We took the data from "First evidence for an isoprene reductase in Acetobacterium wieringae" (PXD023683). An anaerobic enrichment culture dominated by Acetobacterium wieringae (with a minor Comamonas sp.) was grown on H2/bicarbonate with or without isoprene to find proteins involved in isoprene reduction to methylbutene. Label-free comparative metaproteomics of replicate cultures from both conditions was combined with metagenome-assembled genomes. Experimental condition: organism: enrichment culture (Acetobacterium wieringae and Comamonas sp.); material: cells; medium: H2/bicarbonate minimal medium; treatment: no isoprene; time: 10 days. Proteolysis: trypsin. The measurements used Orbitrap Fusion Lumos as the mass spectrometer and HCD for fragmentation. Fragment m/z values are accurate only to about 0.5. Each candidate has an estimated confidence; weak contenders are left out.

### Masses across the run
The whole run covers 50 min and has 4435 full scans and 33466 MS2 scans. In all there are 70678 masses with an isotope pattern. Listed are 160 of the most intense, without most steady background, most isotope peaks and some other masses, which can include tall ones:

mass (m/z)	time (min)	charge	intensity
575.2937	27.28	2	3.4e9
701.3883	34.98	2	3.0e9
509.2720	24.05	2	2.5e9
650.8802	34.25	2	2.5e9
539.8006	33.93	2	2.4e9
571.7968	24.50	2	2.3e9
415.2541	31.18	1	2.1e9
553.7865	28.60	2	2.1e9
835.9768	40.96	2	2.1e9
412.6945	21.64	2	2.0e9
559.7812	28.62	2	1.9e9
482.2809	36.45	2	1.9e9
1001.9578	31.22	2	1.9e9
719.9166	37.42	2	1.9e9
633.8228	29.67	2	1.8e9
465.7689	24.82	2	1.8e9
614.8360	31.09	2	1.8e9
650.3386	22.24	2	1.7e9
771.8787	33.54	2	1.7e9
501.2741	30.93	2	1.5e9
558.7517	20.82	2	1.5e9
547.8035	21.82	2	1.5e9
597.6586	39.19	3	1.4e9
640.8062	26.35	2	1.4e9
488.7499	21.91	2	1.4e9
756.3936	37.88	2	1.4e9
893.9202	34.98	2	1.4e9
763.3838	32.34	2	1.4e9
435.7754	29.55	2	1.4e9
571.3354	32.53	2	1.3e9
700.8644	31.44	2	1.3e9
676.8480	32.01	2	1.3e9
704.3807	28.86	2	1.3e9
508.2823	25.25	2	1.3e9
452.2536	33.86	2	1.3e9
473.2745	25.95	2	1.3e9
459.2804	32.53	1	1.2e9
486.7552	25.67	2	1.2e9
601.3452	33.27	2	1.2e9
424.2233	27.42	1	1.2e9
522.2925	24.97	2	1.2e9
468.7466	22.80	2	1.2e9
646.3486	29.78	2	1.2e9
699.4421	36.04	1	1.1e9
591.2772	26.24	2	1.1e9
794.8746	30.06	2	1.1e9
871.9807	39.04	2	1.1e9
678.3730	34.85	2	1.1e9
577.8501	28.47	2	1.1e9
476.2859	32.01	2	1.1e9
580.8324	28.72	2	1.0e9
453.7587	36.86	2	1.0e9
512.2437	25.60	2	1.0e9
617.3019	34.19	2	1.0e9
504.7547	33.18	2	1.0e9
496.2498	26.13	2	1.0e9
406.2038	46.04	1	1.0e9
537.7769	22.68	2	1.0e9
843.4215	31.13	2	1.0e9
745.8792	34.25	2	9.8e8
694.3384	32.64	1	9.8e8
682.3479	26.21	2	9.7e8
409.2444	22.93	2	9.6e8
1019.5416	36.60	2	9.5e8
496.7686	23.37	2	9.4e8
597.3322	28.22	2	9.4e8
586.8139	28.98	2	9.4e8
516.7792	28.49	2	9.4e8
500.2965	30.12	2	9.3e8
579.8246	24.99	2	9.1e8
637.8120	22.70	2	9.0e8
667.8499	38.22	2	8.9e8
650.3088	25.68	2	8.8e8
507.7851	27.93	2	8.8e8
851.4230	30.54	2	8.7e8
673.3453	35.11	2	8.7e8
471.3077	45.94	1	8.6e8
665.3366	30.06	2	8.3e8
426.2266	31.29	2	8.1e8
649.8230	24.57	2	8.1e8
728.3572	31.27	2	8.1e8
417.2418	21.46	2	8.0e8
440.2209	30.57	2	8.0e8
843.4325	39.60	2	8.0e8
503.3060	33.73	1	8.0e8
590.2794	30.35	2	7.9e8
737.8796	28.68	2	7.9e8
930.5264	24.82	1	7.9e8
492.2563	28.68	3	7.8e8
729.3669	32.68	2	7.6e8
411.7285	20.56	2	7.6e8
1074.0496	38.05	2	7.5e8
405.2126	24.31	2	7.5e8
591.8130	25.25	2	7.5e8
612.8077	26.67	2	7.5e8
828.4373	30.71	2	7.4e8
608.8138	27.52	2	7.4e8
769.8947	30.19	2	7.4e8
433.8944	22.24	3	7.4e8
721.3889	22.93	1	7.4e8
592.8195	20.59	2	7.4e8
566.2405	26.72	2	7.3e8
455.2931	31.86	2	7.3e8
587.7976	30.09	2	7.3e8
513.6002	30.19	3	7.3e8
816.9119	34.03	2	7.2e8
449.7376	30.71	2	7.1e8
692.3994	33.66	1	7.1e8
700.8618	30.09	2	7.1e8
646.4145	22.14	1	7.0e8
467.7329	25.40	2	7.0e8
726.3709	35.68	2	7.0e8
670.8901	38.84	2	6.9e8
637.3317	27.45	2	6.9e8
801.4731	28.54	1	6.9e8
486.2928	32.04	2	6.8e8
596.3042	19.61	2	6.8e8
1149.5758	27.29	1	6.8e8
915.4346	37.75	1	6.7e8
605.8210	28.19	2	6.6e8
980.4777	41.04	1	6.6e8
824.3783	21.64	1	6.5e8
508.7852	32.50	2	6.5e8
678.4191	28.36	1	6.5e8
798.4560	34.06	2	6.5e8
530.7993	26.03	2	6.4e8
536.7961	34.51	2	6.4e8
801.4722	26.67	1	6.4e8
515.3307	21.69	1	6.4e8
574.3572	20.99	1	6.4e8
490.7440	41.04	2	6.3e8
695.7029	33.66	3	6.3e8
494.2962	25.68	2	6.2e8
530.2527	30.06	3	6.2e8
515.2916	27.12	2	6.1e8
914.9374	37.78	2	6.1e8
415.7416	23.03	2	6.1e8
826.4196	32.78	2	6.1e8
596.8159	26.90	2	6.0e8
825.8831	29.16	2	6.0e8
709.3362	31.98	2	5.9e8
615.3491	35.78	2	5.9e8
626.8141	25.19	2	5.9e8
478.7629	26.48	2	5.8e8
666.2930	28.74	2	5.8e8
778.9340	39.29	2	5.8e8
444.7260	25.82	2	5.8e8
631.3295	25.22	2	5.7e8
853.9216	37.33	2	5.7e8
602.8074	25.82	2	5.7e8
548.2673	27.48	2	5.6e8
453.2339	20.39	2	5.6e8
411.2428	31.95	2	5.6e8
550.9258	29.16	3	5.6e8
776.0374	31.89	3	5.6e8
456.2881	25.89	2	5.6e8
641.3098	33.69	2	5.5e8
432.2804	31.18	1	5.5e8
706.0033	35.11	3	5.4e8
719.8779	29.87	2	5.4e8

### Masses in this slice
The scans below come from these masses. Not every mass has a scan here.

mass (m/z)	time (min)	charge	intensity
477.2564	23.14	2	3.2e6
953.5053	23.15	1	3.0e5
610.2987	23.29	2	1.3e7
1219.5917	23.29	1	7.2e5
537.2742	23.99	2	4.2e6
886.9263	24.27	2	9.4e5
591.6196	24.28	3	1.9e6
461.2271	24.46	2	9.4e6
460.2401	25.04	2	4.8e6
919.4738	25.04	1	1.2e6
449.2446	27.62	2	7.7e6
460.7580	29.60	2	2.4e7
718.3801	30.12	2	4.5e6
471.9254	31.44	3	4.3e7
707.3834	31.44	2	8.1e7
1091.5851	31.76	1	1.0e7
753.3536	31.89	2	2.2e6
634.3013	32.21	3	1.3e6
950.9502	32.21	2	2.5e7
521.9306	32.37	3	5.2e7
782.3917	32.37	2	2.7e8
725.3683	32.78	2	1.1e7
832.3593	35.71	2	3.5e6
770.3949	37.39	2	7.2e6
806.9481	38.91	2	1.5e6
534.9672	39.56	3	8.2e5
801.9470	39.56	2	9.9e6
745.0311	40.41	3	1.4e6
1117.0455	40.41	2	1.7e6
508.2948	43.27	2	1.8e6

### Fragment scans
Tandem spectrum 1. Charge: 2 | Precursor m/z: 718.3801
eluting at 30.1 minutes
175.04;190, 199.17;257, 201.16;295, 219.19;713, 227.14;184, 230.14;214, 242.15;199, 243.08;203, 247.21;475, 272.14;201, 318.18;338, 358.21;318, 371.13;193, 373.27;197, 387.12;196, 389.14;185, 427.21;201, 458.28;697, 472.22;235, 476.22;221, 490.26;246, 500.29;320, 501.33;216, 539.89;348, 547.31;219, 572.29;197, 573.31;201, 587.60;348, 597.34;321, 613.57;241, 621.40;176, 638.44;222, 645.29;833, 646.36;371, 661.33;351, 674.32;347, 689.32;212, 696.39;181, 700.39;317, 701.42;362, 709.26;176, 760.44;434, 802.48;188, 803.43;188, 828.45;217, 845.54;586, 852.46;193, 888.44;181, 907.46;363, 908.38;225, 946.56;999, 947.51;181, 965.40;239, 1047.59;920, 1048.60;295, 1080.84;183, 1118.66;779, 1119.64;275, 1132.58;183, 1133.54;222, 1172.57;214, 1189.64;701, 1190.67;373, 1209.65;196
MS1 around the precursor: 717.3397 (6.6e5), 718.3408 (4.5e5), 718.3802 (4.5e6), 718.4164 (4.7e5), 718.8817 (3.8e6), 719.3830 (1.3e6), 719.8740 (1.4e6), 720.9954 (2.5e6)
Interpretation: VFAATTQGLAETAR, probability 99%
Matched peaks: [(175.04, "y1+"), (476.22, "y4+"), (547.31, "y5+"), (845.54, "y8+"), (946.56, "y9+"), (1047.59, "y10+"), (1118.66, "y11+"), (1189.64, "y12+"), (247.21, "b2+"), (318.18, "b3+"), (389.14, "b4+"), (490.26, "b5+"), (828.45, "y8-NH3+"), (472.22, "b5-H2O+"), (573.31, "b6-H2O+"), (701.42, "b7-H2O+"), (219.19, "a2+"), (1172.57, "b12-H2O+ or y12-NH3+"), (947.51, "y9+ isotope"), (1048.60, "y10+ isotope"), (1119.64, "y11+ isotope")]

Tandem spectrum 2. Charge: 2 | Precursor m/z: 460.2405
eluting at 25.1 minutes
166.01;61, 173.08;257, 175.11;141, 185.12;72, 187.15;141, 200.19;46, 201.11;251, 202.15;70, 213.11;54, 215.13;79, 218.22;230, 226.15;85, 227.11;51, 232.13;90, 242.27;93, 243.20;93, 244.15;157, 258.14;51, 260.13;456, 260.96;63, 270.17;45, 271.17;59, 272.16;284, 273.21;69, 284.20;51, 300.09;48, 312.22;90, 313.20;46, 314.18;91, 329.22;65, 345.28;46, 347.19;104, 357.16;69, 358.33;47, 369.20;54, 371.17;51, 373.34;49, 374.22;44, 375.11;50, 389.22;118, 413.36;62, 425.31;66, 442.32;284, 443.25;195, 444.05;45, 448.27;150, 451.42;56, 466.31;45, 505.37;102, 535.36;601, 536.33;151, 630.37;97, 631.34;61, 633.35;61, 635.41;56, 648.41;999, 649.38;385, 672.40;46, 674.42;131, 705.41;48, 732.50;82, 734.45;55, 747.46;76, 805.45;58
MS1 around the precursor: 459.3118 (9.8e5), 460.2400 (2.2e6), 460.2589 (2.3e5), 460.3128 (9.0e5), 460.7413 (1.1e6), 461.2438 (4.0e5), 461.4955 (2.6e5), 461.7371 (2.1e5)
Interpretation: DGVLSTEAK, probability 99%
Matched peaks: [(218.22, "y2+"), (347.19, "y3+"), (448.27, "y4+"), (535.36, "y5+"), (648.41, "y6+"), (747.46, "y7+"), (173.08, "b2+"), (272.16, "b3+"), (200.19, "y2-H2O+"), (201.11, "y2-NH3+"), (329.22, "y3-H2O+"), (630.37, "y6-H2O+"), (244.15, "a3+"), (536.33, "y5+ isotope"), (649.38, "y6+ isotope")]

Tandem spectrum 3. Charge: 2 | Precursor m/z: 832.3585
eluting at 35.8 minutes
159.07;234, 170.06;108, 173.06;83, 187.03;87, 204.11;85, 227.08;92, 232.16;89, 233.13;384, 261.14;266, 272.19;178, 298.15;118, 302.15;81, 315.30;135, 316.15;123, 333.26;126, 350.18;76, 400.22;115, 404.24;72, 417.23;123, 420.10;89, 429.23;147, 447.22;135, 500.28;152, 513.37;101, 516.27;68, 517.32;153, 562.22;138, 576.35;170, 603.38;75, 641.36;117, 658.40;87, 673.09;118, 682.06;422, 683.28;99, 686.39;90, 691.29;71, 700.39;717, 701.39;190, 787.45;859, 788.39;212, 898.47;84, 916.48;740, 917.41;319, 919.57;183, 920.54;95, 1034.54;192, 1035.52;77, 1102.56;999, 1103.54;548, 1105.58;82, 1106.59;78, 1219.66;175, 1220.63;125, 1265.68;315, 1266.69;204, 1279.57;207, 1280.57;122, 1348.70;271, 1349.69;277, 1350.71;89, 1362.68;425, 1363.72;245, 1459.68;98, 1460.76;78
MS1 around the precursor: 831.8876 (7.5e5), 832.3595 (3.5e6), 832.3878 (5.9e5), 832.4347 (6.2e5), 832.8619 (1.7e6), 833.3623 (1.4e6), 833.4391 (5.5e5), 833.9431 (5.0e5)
Interpretation: DGEPYWESPWGQGR, probability 99%
Matched peaks: [(232.16, "y2+"), (417.23, "y4+"), (603.38, "y5+"), (700.39, "y6+"), (787.45, "y7+"), (916.48, "y8+"), (1102.56, "y9+"), (1265.68, "y10+"), (1362.68, "y11+"), (682.06, "y11++"), (173.06, "b2+"), (302.15, "b3+"), (562.22, "b5+"), (400.22, "y4-NH3+"), (898.47, "y8-H2O+"), (159.07, "imm(W)"), (701.39, "y6+ isotope"), (788.39, "y7+ isotope"), (917.41, "y8+ isotope"), (1103.54, "y9+ isotope"), (1266.69, "y10+ isotope"), (1363.72, "y11+ isotope")]

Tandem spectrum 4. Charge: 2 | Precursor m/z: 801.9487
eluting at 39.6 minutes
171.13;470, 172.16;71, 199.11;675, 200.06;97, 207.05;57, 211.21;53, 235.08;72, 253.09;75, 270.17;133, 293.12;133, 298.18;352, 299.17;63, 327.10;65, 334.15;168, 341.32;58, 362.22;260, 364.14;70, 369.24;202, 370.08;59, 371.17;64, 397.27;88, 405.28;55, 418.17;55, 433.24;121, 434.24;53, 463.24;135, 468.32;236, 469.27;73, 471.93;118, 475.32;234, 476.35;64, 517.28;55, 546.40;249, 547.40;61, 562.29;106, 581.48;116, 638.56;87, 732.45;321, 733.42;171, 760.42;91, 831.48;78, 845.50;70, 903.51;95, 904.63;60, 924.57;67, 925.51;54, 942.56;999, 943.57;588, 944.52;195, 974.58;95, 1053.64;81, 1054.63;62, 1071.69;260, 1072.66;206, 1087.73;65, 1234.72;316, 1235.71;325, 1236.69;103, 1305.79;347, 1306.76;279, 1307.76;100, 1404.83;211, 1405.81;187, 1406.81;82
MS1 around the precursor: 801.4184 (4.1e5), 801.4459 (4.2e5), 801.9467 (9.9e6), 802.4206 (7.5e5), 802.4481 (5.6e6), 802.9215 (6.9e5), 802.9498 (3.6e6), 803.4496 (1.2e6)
Interpretation: VVVAYEPIWAIGTGK, probability 99%
Matched peaks: [(362.22, "y4+"), (475.32, "y5+"), (546.40, "y6+"), (732.45, "y7+"), (845.50, "y8+"), (942.56, "y9+"), (471.93, "y9++"), (1071.69, "y10+"), (1234.72, "y11+"), (1305.79, "y12+"), (1404.83, "y13+"), (199.11, "b2+"), (298.18, "b3+"), (369.24, "b4+"), (924.57, "y9-H2O+"), (1053.64, "y10-H2O+"), (171.13, "a2+"), (270.17, "a3+"), (341.32, "a4+"), (370.08, "b4+ isotope"), (476.35, "y5+ isotope"), (547.40, "y6+ isotope"), (733.42, "y7+ isotope"), (943.57, "y9+ isotope"), (1072.66, "y10+ isotope"), (1306.76, "y12+ isotope"), (1405.81, "y13+ isotope")]

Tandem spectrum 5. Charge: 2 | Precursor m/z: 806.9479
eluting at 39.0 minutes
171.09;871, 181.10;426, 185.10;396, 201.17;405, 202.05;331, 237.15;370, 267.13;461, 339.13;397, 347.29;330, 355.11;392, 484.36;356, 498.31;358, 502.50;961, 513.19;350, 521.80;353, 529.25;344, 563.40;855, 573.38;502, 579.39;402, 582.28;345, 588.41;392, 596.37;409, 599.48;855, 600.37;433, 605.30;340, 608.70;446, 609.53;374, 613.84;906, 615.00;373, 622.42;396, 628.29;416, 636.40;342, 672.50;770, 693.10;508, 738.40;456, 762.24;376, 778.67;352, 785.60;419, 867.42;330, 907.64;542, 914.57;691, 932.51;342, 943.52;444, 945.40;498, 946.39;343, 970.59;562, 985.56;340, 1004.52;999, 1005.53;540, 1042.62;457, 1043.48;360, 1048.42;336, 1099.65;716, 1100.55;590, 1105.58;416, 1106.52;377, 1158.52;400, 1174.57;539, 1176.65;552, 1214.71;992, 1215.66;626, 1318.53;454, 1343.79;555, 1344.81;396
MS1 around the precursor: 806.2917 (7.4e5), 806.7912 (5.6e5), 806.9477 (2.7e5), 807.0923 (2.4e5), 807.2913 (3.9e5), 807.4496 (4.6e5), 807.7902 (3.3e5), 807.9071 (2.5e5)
Interpretation: AVVEN[+0.9840]GGAEIVTLALR, probability 95%
Matched peaks: [(573.38, "y5+"), (785.60, "y7+"), (914.57, "y8+"), (985.56, "y9+"), (1042.62, "y10+"), (521.80, "y10++"), (1099.65, "y11+"), (1214.71, "y12+"), (1343.79, "y13+"), (171.09, "b2+"), (628.29, "b7+"), (672.50, "y6+ or y13++"), (1043.48, "y10+ isotope"), (1100.55, "y11+ isotope"), (1215.66, "y12+ isotope"), (1344.81, "y13+ isotope")]

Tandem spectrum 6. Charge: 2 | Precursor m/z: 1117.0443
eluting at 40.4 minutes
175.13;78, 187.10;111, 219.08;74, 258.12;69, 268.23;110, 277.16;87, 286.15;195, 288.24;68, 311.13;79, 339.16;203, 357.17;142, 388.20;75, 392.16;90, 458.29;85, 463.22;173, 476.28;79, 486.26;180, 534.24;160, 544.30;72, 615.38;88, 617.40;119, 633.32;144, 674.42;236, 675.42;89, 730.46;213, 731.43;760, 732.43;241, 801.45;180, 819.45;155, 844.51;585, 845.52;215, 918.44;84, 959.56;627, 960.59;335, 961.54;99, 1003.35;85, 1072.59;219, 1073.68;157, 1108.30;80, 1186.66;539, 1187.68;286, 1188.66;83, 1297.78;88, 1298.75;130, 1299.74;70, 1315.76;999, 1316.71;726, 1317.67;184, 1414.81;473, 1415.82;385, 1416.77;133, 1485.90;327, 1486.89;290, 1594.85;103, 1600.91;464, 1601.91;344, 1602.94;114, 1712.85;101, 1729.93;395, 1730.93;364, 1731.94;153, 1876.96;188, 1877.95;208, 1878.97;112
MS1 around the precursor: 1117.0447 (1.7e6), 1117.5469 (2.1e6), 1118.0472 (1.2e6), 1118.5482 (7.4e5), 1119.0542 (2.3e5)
Interpretation: EGVAFEDAVENIDIGGPTMLR, probability 99%
Matched peaks: [(175.13, "y1+"), (288.24, "y2+"), (617.40, "y5+"), (674.42, "y6+"), (731.43, "y7+"), (844.51, "y8+"), (959.56, "y9+"), (1072.59, "y10+"), (1186.66, "y11+"), (1315.76, "y12+"), (1414.81, "y13+"), (1485.90, "y14+"), (1600.91, "y15+"), (1729.93, "y16+"), (1876.96, "y17+"), (187.10, "b2+"), (286.15, "b3+"), (357.17, "b4+"), (633.32, "b6+"), (819.45, "b8+"), (918.44, "b9+"), (1297.78, "y12-H2O+"), (1298.75, "y12-NH3+"), (1712.85, "y16-NH3+"), (268.23, "b3-H2O+"), (339.16, "b4-H2O+"), (486.26, "b5-H2O+"), (615.38, "b6-H2O+"), (730.46, "b7-H2O+"), (258.12, "a3+"), (476.28, "a5+"), (1108.30, "prec-H2O++"), (675.42, "y6+ isotope"), (732.43, "y7+ isotope"), (845.52, "y8+ isotope"), (960.59, "y9+ isotope"), (1073.68, "y10+ isotope"), (1187.68, "y11+ isotope"), (1299.74, "y12-NH3+ isotope"), (1316.71, "y12+ isotope"), (1415.82, "y13+ isotope"), (1486.89, "y14+ isotope"), (1601.91, "y15+ isotope"), (1730.93, "y16+ isotope"), (1877.95, "y17+ isotope")]

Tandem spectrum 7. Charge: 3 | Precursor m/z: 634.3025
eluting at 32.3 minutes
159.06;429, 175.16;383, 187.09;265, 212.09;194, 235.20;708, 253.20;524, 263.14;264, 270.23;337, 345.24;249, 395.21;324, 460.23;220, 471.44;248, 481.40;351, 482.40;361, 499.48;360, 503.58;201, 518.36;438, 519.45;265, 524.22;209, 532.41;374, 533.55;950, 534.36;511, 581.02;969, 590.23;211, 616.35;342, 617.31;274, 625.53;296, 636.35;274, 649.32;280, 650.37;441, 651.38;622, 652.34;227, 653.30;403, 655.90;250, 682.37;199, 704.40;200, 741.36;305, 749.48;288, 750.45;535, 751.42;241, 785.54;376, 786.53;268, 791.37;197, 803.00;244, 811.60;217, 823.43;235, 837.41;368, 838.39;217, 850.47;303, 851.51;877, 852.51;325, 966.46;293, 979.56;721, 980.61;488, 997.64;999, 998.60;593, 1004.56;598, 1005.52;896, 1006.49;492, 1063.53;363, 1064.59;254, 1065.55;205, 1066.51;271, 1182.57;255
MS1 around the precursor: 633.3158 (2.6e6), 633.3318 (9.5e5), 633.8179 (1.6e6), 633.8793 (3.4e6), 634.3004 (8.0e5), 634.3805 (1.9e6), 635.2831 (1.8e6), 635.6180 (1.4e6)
Interpretation: LENDPTAPPEALEEYGR, probability 99%
Matched peaks: [(175.16, "y1+"), (395.21, "y3+"), (524.22, "y4+"), (653.30, "y5+"), (837.41, "y7+"), (966.46, "y8+"), (1063.53, "y9+"), (532.41, "y9++"), (581.02, "y10++"), (616.35, "y11++"), (741.36, "b7+"), (636.35, "y5-NH3+")]

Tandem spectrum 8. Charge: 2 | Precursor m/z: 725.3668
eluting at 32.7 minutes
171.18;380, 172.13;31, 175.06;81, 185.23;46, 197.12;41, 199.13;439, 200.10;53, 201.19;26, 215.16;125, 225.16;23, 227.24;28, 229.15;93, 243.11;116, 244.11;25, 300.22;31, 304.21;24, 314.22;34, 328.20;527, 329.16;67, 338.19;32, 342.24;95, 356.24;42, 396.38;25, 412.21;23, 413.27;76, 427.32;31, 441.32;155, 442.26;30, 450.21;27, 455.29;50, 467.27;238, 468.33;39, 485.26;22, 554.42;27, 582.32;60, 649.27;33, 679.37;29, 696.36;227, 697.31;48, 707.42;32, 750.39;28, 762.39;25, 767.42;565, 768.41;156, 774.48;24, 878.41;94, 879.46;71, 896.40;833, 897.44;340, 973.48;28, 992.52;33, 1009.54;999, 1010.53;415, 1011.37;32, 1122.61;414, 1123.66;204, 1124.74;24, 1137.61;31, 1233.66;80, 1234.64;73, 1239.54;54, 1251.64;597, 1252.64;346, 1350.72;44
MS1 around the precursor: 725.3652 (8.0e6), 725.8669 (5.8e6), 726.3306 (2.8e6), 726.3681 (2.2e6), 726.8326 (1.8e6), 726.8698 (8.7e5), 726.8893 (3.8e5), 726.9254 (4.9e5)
Interpretation: VVEILEANDYER, probability 99%
Matched peaks: [(175.06, "y1+"), (304.21, "y2+"), (467.27, "y3+"), (582.32, "y4+"), (696.36, "y5+"), (767.42, "y6+"), (896.40, "y7+"), (1009.54, "y8+"), (1122.61, "y9+"), (1251.64, "y10+"), (1350.72, "y11+"), (199.13, "b2+"), (328.20, "b3+"), (441.32, "b4+"), (554.42, "b5+"), (450.21, "y3-NH3+"), (679.37, "y5-NH3+"), (750.39, "y6-NH3+"), (878.41, "y7-H2O+"), (992.52, "y8-NH3+"), (1233.66, "y10-H2O+"), (171.18, "a2+"), (300.22, "a3+"), (413.27, "a4+"), (442.26, "b4+ isotope"), (468.33, "y3+ isotope"), (697.31, "y5+ isotope"), (768.41, "y6+ isotope"), (897.44, "y7+ isotope"), (1010.53, "y8+ isotope"), (1123.66, "y9+ isotope"), (1252.64, "y10+ isotope")]

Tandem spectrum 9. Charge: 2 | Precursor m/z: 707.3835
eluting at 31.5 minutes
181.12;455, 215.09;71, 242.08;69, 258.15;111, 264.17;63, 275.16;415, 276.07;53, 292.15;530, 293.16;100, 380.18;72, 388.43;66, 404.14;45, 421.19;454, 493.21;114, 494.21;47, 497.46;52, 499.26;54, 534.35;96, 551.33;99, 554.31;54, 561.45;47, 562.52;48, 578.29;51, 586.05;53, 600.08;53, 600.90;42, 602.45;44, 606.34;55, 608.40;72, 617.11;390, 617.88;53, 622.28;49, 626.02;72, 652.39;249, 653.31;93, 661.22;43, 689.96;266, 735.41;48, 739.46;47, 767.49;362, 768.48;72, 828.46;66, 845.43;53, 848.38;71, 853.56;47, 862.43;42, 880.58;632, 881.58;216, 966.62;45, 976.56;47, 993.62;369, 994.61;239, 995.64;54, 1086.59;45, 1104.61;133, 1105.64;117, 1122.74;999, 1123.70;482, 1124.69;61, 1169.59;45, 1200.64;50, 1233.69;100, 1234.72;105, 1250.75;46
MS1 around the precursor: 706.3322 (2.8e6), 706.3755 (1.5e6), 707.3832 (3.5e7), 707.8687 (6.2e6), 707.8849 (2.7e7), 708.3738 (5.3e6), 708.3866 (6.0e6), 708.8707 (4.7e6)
Interpretation: YQEILDTYIKK, probability 99%
Matched peaks: [(388.43, "y3+"), (551.33, "y4+"), (652.39, "y5+"), (767.49, "y6+"), (880.58, "y7+"), (993.62, "y8+"), (497.46, "y8++"), (1122.74, "y9+"), (1250.75, "y10+"), (292.15, "b2+"), (421.19, "b3+"), (258.15, "y2-NH3+"), (862.43, "y7-H2O+"), (976.56, "y8-NH3+"), (1104.61, "y9-H2O+"), (1233.69, "y10-NH3+"), (617.11, "y10-H2O++"), (404.14, "b3-NH3+"), (845.43, "b7-H2O+"), (264.17, "a2+"), (275.16, "y2+ or b2-NH3+"), (534.35, "b4+ or y4-NH3+"), (653.31, "y5+ isotope"), (768.48, "y6+ isotope"), (881.58, "y7+ isotope"), (994.61, "y8+ isotope"), (1123.70, "y9+ isotope")]

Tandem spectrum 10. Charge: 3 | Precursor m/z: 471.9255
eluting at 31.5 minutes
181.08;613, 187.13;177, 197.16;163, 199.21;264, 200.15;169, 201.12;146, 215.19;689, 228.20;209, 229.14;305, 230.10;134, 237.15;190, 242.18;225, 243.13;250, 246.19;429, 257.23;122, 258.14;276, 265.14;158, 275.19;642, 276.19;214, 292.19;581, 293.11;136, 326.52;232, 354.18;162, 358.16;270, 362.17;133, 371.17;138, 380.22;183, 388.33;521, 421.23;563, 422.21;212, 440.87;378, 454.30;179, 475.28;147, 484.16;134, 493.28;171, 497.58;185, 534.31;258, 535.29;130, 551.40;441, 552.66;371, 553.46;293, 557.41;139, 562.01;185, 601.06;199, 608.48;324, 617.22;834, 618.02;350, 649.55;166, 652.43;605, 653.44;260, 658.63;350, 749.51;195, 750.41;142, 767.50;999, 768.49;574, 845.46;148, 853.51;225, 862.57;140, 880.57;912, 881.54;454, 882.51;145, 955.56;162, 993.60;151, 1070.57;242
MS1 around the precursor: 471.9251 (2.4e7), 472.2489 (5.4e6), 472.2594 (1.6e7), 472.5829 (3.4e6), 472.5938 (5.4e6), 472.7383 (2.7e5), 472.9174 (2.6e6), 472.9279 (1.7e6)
The same neutral mass as scan 9, at another charge and at about the same time. The peaks in common include scan 9's b3+, y3+, y4+, y5+, y6+, y7+, y8+ and y8++.
Interpretation: YQEILDTYIKK, probability 99%
Matched peaks: [(275.19, "y2+"), (388.33, "y3+"), (551.40, "y4+"), (652.43, "y5+"), (767.50, "y6+"), (880.57, "y7+"), (440.87, "y7++"), (993.60, "y8+"), (497.58, "y8++"), (562.01, "y9++"), (292.19, "b2+"), (421.23, "b3+"), (534.31, "b4+"), (257.23, "y2-H2O+"), (749.51, "y6-H2O+"), (862.57, "y7-H2O+"), (845.46, "b7-H2O+"), (422.21, "b3+ isotope"), (653.44, "y5+ isotope"), (768.49, "y6+ isotope"), (881.54, "y7+ isotope")]

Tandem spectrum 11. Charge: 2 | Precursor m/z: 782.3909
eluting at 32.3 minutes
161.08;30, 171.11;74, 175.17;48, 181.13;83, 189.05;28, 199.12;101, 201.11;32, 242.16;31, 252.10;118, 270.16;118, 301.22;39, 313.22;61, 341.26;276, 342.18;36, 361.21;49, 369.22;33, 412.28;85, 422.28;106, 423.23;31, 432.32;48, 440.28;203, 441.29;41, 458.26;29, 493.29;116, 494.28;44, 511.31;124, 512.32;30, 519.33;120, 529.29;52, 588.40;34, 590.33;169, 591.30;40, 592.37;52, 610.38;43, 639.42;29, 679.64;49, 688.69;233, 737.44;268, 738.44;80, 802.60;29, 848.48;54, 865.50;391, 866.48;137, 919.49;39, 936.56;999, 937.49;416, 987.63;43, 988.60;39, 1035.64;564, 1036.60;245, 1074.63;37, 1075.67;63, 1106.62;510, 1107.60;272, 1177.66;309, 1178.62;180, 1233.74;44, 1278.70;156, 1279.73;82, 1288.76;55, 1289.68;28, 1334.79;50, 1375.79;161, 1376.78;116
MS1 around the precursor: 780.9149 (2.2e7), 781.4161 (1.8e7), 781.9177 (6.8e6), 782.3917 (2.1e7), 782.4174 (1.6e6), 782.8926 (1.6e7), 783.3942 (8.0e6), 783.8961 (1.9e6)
Interpretation: STPTAAVAQFASAGER, probability 99%
Matched peaks: [(175.17, "y1+"), (361.21, "y3+"), (432.32, "y4+"), (519.33, "y5+"), (590.33, "y6+"), (737.44, "y7+"), (865.50, "y8+"), (936.56, "y9+"), (1035.64, "y10+"), (1106.62, "y11+"), (1177.66, "y12+"), (1278.70, "y13+"), (1375.79, "y14+"), (688.69, "y14++"), (189.05, "b2+"), (458.26, "b5+"), (529.29, "b6+"), (848.48, "y8-NH3+"), (919.49, "y9-NH3+"), (171.11, "b2-H2O+"), (369.22, "b4-H2O+"), (440.28, "b5-H2O+"), (511.31, "b6-H2O+"), (610.38, "b7-H2O+"), (161.08, "a2+"), (591.30, "y6+ isotope"), (738.44, "y7+ isotope"), (866.48, "y8+ isotope"), (937.49, "y9+ isotope"), (1036.60, "y10+ isotope"), (1107.60, "y11+ isotope"), (1178.62, "y12+ isotope"), (1279.73, "y13+ isotope"), (1376.78, "y14+ isotope")]

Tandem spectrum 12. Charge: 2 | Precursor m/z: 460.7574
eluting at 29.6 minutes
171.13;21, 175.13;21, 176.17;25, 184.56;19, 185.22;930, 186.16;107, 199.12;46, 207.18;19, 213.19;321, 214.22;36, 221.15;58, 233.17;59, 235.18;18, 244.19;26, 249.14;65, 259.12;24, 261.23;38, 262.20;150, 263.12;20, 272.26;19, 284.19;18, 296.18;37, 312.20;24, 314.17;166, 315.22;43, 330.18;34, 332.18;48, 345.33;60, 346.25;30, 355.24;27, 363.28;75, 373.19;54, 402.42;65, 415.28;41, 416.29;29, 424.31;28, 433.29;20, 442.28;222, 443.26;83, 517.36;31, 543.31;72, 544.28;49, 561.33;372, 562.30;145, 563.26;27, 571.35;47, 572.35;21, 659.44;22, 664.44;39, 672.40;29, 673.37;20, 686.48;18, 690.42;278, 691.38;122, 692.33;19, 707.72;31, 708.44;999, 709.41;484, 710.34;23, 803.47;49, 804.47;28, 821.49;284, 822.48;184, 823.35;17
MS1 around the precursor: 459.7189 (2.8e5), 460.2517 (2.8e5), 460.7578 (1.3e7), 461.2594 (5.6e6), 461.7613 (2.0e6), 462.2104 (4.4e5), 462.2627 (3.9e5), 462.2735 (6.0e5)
Interpretation: VLFTPTDK, probability 80%
Matched peaks: [(262.20, "y2+"), (363.28, "y3+"), (561.33, "y5+"), (708.44, "y6+"), (821.49, "y7+"), (213.19, "b2+"), (659.44, "b6+"), (244.19, "y2-H2O+"), (442.28, "y4-H2O+"), (543.31, "y5-H2O+"), (690.42, "y6-H2O+"), (803.47, "y7-H2O+"), (185.22, "a2+"), (443.26, "y4-H2O+ isotope"), (562.30, "y5+ isotope"), (709.41, "y6+ isotope"), (822.48, "y7+ isotope")]

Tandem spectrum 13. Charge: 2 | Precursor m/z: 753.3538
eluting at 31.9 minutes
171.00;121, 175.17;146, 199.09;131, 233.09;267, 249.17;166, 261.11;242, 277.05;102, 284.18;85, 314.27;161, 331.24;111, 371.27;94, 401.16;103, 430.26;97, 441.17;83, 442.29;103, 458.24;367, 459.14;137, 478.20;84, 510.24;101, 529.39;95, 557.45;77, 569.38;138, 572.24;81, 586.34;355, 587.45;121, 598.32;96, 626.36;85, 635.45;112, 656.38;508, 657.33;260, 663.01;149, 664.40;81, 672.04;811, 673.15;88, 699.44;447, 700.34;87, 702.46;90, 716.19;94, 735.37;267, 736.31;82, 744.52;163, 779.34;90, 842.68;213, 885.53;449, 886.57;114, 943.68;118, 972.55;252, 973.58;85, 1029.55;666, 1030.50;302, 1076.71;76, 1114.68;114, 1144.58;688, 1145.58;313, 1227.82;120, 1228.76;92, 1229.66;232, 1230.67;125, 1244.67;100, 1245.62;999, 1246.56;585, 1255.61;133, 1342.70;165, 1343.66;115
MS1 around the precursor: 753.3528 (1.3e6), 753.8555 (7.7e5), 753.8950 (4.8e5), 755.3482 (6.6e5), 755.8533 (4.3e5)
Interpretation: YPTDGSWIQGPER, probability 99%
Matched peaks: [(175.17, "y1+"), (401.16, "y3+"), (458.24, "y4+"), (586.34, "y5+"), (699.44, "y6+"), (885.53, "y7+"), (972.55, "y8+"), (1029.55, "y9+"), (1144.58, "y10+"), (1245.62, "y11+"), (1342.70, "y12+"), (672.04, "y12++"), (261.11, "b2+"), (569.38, "y5-NH3+"), (233.09, "a2+"), (779.34, "a7+"), (744.52, "prec-H2O++"), (587.45, "y5+ isotope"), (700.34, "y6+ isotope"), (886.57, "y7+ isotope"), (973.58, "y8+ isotope"), (1030.50, "y9+ isotope"), (1145.58, "y10+ isotope"), (1246.56, "y11+ isotope"), (1343.66, "y12+ isotope")]

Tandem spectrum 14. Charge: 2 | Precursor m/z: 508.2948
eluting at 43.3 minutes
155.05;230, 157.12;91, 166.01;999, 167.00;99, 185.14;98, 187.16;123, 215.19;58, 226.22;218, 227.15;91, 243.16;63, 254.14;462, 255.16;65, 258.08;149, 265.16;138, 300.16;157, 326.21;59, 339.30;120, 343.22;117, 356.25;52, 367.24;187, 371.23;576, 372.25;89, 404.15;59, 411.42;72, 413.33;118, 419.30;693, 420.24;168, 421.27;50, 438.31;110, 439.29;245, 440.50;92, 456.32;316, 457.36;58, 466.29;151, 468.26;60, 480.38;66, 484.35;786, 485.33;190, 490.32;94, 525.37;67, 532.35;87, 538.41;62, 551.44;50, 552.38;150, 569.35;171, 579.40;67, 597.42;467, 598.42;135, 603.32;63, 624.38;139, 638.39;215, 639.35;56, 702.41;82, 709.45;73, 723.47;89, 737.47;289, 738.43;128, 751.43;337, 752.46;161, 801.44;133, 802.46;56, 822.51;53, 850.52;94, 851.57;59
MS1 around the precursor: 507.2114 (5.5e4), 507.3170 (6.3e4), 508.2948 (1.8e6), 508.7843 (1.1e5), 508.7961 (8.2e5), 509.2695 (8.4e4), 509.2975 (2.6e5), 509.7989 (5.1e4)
Interpretation: IAGELLPGVF, probability 99%
Matched peaks: [(166.01, "y1+"), (265.16, "y2+"), (419.30, "y4+"), (532.35, "y5+"), (185.14, "b2+"), (371.23, "b4+"), (484.35, "b5+"), (597.42, "b6+"), (751.43, "b8+"), (850.52, "b9+"), (466.29, "b5-H2O+"), (579.40, "b6-H2O+"), (157.12, "a2+"), (343.22, "a4+"), (569.35, "a6+"), (723.47, "a8+"), (822.51, "a9+"), (372.25, "b4+ isotope"), (420.24, "y4+ isotope"), (485.33, "b5+ isotope"), (598.42, "b6+ isotope"), (752.46, "b8+ isotope"), (851.57, "b9+ isotope")]

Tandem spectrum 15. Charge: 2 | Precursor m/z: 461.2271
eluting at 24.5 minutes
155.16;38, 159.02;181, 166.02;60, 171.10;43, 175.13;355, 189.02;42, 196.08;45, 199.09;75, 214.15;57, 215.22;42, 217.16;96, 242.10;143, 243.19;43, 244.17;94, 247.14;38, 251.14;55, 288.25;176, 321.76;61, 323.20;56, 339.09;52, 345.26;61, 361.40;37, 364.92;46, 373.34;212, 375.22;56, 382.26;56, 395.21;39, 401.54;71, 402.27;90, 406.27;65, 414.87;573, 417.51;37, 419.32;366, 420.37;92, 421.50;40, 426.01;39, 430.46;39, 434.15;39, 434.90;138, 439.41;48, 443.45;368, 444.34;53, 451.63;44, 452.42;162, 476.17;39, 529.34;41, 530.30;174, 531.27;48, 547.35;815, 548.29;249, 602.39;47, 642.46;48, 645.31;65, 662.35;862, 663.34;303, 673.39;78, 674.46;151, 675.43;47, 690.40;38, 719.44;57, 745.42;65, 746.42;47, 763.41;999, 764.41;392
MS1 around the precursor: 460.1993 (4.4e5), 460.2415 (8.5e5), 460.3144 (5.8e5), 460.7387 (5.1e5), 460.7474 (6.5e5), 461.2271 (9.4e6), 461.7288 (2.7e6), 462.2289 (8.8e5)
Interpretation: GTTDQMIR, probability 95%
Matched peaks: [(175.13, "y1+"), (288.25, "y2+"), (419.32, "y3+"), (547.35, "y4+"), (662.35, "y5+"), (763.41, "y6+"), (159.02, "b2+"), (375.22, "b4+"), (402.27, "y3-NH3+"), (529.34, "y4-H2O+"), (530.30, "y4-NH3+"), (645.31, "y5-NH3+"), (745.42, "y6-H2O+"), (373.34, "y6-H2O++"), (242.10, "b3-H2O+"), (452.42, "prec-H2O++"), (420.37, "y3+ isotope"), (531.27, "y4-NH3+ isotope"), (548.29, "y4+ isotope"), (663.34, "y5+ isotope"), (764.41, "y6+ isotope")]

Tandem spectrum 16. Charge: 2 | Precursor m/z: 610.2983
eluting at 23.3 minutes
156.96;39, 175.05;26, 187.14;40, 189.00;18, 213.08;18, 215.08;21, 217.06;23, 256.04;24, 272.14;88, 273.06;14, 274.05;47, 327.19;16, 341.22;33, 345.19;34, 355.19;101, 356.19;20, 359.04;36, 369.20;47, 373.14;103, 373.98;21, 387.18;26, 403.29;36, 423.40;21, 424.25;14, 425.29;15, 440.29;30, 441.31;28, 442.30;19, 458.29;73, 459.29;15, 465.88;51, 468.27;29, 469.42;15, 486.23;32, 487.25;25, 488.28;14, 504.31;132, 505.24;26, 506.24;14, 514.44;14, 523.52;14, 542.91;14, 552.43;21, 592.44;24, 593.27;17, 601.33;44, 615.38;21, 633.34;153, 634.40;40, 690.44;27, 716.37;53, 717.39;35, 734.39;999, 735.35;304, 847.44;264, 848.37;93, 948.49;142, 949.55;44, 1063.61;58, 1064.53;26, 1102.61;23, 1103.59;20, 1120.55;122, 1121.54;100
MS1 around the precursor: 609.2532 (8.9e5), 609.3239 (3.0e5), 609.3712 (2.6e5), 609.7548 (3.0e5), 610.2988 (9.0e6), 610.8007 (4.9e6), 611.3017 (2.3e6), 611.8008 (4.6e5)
Interpretation: VGDTITETNNR, probability 99%
Matched peaks: [(175.05, "y1+"), (403.29, "y3+"), (504.31, "y4+"), (633.34, "y5+"), (734.39, "y6+"), (847.44, "y7+"), (948.49, "y8+"), (1063.61, "y9+"), (1120.55, "y10+"), (272.14, "b3+"), (373.14, "b4+"), (615.38, "y5-H2O+"), (1102.61, "y10-H2O+"), (355.19, "b4-H2O+"), (468.27, "b5-H2O+"), (345.19, "a4+"), (458.29, "a5+"), (601.33, "prec-H2O++"), (373.98, "b4+ isotope"), (505.24, "y4+ isotope"), (634.40, "y5+ isotope"), (735.35, "y6+ isotope"), (848.37, "y7+ isotope"), (949.55, "y8+ isotope"), (1064.53, "y9+ isotope"), (1121.54, "y10+ isotope")]

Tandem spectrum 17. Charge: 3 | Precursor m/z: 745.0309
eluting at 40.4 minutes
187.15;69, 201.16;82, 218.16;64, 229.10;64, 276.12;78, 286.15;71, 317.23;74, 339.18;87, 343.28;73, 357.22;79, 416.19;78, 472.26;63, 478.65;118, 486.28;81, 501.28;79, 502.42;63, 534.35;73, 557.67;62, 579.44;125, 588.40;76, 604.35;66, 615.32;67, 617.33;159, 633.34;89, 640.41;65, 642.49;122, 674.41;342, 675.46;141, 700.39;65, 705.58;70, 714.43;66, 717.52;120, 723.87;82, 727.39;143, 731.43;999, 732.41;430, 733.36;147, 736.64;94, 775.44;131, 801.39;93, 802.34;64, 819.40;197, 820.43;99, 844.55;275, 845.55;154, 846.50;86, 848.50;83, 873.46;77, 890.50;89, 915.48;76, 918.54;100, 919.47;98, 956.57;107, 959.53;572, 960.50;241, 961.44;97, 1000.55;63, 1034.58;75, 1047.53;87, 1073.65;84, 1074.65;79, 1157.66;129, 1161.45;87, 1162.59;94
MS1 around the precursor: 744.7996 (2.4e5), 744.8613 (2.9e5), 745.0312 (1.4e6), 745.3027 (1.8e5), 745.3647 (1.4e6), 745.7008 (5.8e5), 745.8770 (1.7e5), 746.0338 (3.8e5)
The same neutral mass as scan 6, at another charge and at about the same time. The peaks in common include scan 6's b6+, b8+, b9+, y5+, y6+, y7+, y8+ and y9+.
Interpretation: EGVAFEDAVENIDIGGPTMLR, probability 99%
Matched peaks: [(617.33, "y5+"), (674.41, "y6+"), (731.43, "y7+"), (844.55, "y8+"), (959.53, "y9+"), (187.15, "b2+"), (286.15, "b3+"), (357.22, "b4+"), (633.34, "b6+"), (819.40, "b8+"), (918.54, "b9+"), (1047.53, "b10+"), (1161.45, "b11+"), (714.43, "y7-NH3+"), (339.18, "b4-H2O+"), (486.28, "b5-H2O+"), (615.32, "b6-H2O+"), (848.50, "b17-H2O++"), (890.50, "a9+"), (801.39, "b8-H2O+ or y15++"), (675.46, "y6+ isotope"), (732.41, "y7+ isotope"), (820.43, "b8+ isotope"), (845.55, "y8+ isotope"), (960.50, "y9+ isotope")]

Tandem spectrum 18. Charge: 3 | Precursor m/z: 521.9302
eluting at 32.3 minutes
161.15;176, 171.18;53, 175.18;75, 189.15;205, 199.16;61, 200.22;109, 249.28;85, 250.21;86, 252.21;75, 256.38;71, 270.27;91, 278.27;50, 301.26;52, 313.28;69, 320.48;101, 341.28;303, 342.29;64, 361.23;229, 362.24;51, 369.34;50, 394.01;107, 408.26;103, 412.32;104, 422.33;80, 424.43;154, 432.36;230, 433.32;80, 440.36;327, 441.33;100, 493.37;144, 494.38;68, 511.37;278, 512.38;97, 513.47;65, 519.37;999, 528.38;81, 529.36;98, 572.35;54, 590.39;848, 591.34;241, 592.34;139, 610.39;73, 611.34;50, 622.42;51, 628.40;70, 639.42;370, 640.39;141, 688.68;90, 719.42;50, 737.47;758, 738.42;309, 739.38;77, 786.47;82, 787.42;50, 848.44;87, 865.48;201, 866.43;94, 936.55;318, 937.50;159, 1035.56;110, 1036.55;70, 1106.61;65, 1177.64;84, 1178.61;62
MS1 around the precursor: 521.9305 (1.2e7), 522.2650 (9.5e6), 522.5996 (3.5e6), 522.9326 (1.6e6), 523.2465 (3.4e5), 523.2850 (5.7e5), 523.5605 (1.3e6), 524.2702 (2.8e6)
The same neutral mass as scan 11, at another charge and at about the same time. Shared peaks include that scan's y6+, y7+, y8+, y9+, y10+, y11+, y12+ and y14++.
Interpretation: STPTAAVAQFASAGER, probability 99%
Matched peaks: [(175.18, "y1+"), (361.23, "y3+"), (432.36, "y4+"), (519.37, "y5+"), (590.39, "y6+"), (737.47, "y7+"), (865.48, "y8+"), (936.55, "y9+"), (1035.56, "y10+"), (1106.61, "y11+"), (1177.64, "y12+"), (639.42, "y13++"), (688.68, "y14++"), (189.15, "b2+"), (529.36, "b6+"), (628.40, "b7+"), (572.35, "y6-H2O+"), (719.42, "y7-H2O+"), (848.44, "y8-NH3+"), (424.43, "y8-H2O++"), (171.18, "b2-H2O+"), (440.36, "b5-H2O+"), (511.37, "b6-H2O+"), (610.39, "b7-H2O+"), (341.28, "b8-H2O++"), (161.15, "a2+"), (362.24, "y3+ isotope"), (441.33, "b5-H2O+ isotope"), (512.38, "b6-H2O+ isotope"), (591.34, "y6+ isotope"), (738.42, "y7+ isotope"), (866.43, "y8+ isotope"), (937.50, "y9+ isotope"), (1036.55, "y10+ isotope"), (1178.61, "y12+ isotope")]

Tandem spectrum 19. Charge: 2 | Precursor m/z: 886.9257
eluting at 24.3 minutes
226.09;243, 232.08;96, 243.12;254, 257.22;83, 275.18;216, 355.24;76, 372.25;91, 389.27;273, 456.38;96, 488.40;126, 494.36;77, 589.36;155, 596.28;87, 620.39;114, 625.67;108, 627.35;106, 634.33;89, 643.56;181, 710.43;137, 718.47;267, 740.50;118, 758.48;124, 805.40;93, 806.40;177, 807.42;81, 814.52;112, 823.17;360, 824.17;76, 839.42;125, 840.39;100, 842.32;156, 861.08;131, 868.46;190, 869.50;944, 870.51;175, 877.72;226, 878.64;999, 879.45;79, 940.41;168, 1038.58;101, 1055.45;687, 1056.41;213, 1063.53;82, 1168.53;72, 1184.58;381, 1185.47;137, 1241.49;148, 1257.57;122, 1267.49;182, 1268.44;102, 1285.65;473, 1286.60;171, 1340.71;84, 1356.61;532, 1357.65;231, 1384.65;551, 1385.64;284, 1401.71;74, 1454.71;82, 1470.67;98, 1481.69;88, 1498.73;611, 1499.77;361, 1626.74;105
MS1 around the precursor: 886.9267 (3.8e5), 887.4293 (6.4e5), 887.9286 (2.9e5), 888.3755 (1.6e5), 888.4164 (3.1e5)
Interpretation: REYFNETDETVNKK, probability 99%
Matched peaks: [(275.18, "y2+"), (389.27, "y3+"), (488.40, "y4+"), (718.47, "y6+"), (1063.53, "y9+"), (596.28, "b4+"), (710.43, "b5+"), (839.42, "b6+"), (940.41, "b7+"), (1055.45, "b8+"), (1184.58, "b9+"), (1285.65, "b10+"), (643.56, "b10++"), (1384.65, "b11+"), (1498.73, "b12+"), (1626.74, "b13+"), (257.22, "y2-H2O+"), (372.25, "y3-NH3+"), (1267.49, "b10-H2O+"), (1481.69, "b12-NH3+"), (1257.57, "a10+"), (1356.61, "a11+"), (589.36, "y5+ or y10++"), (1470.67, "a12+ or y12-NH3+"), (1056.41, "b8+ isotope"), (1185.47, "b9+ isotope"), (1268.44, "b10-H2O+ isotope"), (1286.60, "b10+ isotope"), (1385.64, "b11+ isotope"), (1499.77, "b12+ isotope")]

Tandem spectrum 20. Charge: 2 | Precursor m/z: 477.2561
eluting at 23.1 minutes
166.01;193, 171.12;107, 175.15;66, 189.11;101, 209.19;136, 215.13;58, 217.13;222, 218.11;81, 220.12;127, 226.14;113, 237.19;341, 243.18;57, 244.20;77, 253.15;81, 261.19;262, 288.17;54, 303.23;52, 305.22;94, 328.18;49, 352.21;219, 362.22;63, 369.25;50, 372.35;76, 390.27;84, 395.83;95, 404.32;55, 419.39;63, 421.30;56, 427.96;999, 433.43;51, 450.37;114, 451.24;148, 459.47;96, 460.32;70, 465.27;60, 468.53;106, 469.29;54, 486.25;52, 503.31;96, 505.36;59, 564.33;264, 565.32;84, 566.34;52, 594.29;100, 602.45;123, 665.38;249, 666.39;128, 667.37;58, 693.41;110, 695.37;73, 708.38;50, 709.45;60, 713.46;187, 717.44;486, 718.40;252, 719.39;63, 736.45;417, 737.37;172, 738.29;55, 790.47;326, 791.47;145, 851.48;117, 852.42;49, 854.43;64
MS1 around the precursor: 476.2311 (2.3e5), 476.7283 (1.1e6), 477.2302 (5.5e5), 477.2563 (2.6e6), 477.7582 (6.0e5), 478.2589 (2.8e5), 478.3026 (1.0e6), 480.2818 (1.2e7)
Interpretation: VHDVLENK, probability 99%
Matched peaks: [(261.19, "y2+"), (390.27, "y3+"), (503.31, "y4+"), (602.45, "y5+"), (717.44, "y6+"), (854.43, "y7+"), (427.96, "y7++"), (237.19, "b2+"), (352.21, "b3+"), (451.24, "b4+"), (564.33, "b5+"), (693.41, "b6+"), (244.20, "y2-NH3+"), (486.25, "y4-NH3+"), (790.47, "b7-NH3+"), (209.19, "a2+"), (665.38, "a6+"), (468.53, "prec-H2O++"), (565.32, "b5+ isotope"), (718.40, "y6+ isotope"), (791.47, "b7-NH3+ isotope")]

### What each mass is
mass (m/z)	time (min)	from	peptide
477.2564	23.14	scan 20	VHDVLENK
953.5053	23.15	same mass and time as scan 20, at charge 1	VHDVLENK
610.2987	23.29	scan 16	VGDTITETNNR
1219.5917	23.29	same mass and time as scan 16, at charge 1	VGDTITETNNR
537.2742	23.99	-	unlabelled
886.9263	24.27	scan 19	REYFNETDETVNKK
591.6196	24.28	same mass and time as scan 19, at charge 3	REYFNETDETVNKK
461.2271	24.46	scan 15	GTTDQMIR
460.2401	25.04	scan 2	DGVLSTEAK
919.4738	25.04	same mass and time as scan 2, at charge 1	DGVLSTEAK
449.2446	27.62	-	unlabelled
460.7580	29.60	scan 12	VLFTPTDK (uncertain)
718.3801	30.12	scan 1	VFAATTQGLAETAR
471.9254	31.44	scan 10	YQEILDTYIKK
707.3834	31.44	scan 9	YQEILDTYIKK
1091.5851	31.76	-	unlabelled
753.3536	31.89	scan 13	YPTDGSWIQGPER
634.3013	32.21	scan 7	LENDPTAPPEALEEYGR
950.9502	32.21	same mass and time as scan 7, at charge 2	LENDPTAPPEALEEYGR
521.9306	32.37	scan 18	STPTAAVAQFASAGER
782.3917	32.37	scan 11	STPTAAVAQFASAGER
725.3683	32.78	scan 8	VVEILEANDYER
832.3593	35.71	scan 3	DGEPYWESPWGQGR
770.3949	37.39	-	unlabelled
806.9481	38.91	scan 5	AVVEN[+0.9840]GGAEIVTLALR
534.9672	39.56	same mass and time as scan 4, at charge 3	VVVAYEPIWAIGTGK
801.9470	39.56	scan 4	VVVAYEPIWAIGTGK
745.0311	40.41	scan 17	EGVAFEDAVENIDIGGPTMLR
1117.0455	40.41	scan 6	EGVAFEDAVENIDIGGPTMLR
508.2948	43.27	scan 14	IAGELLPGVF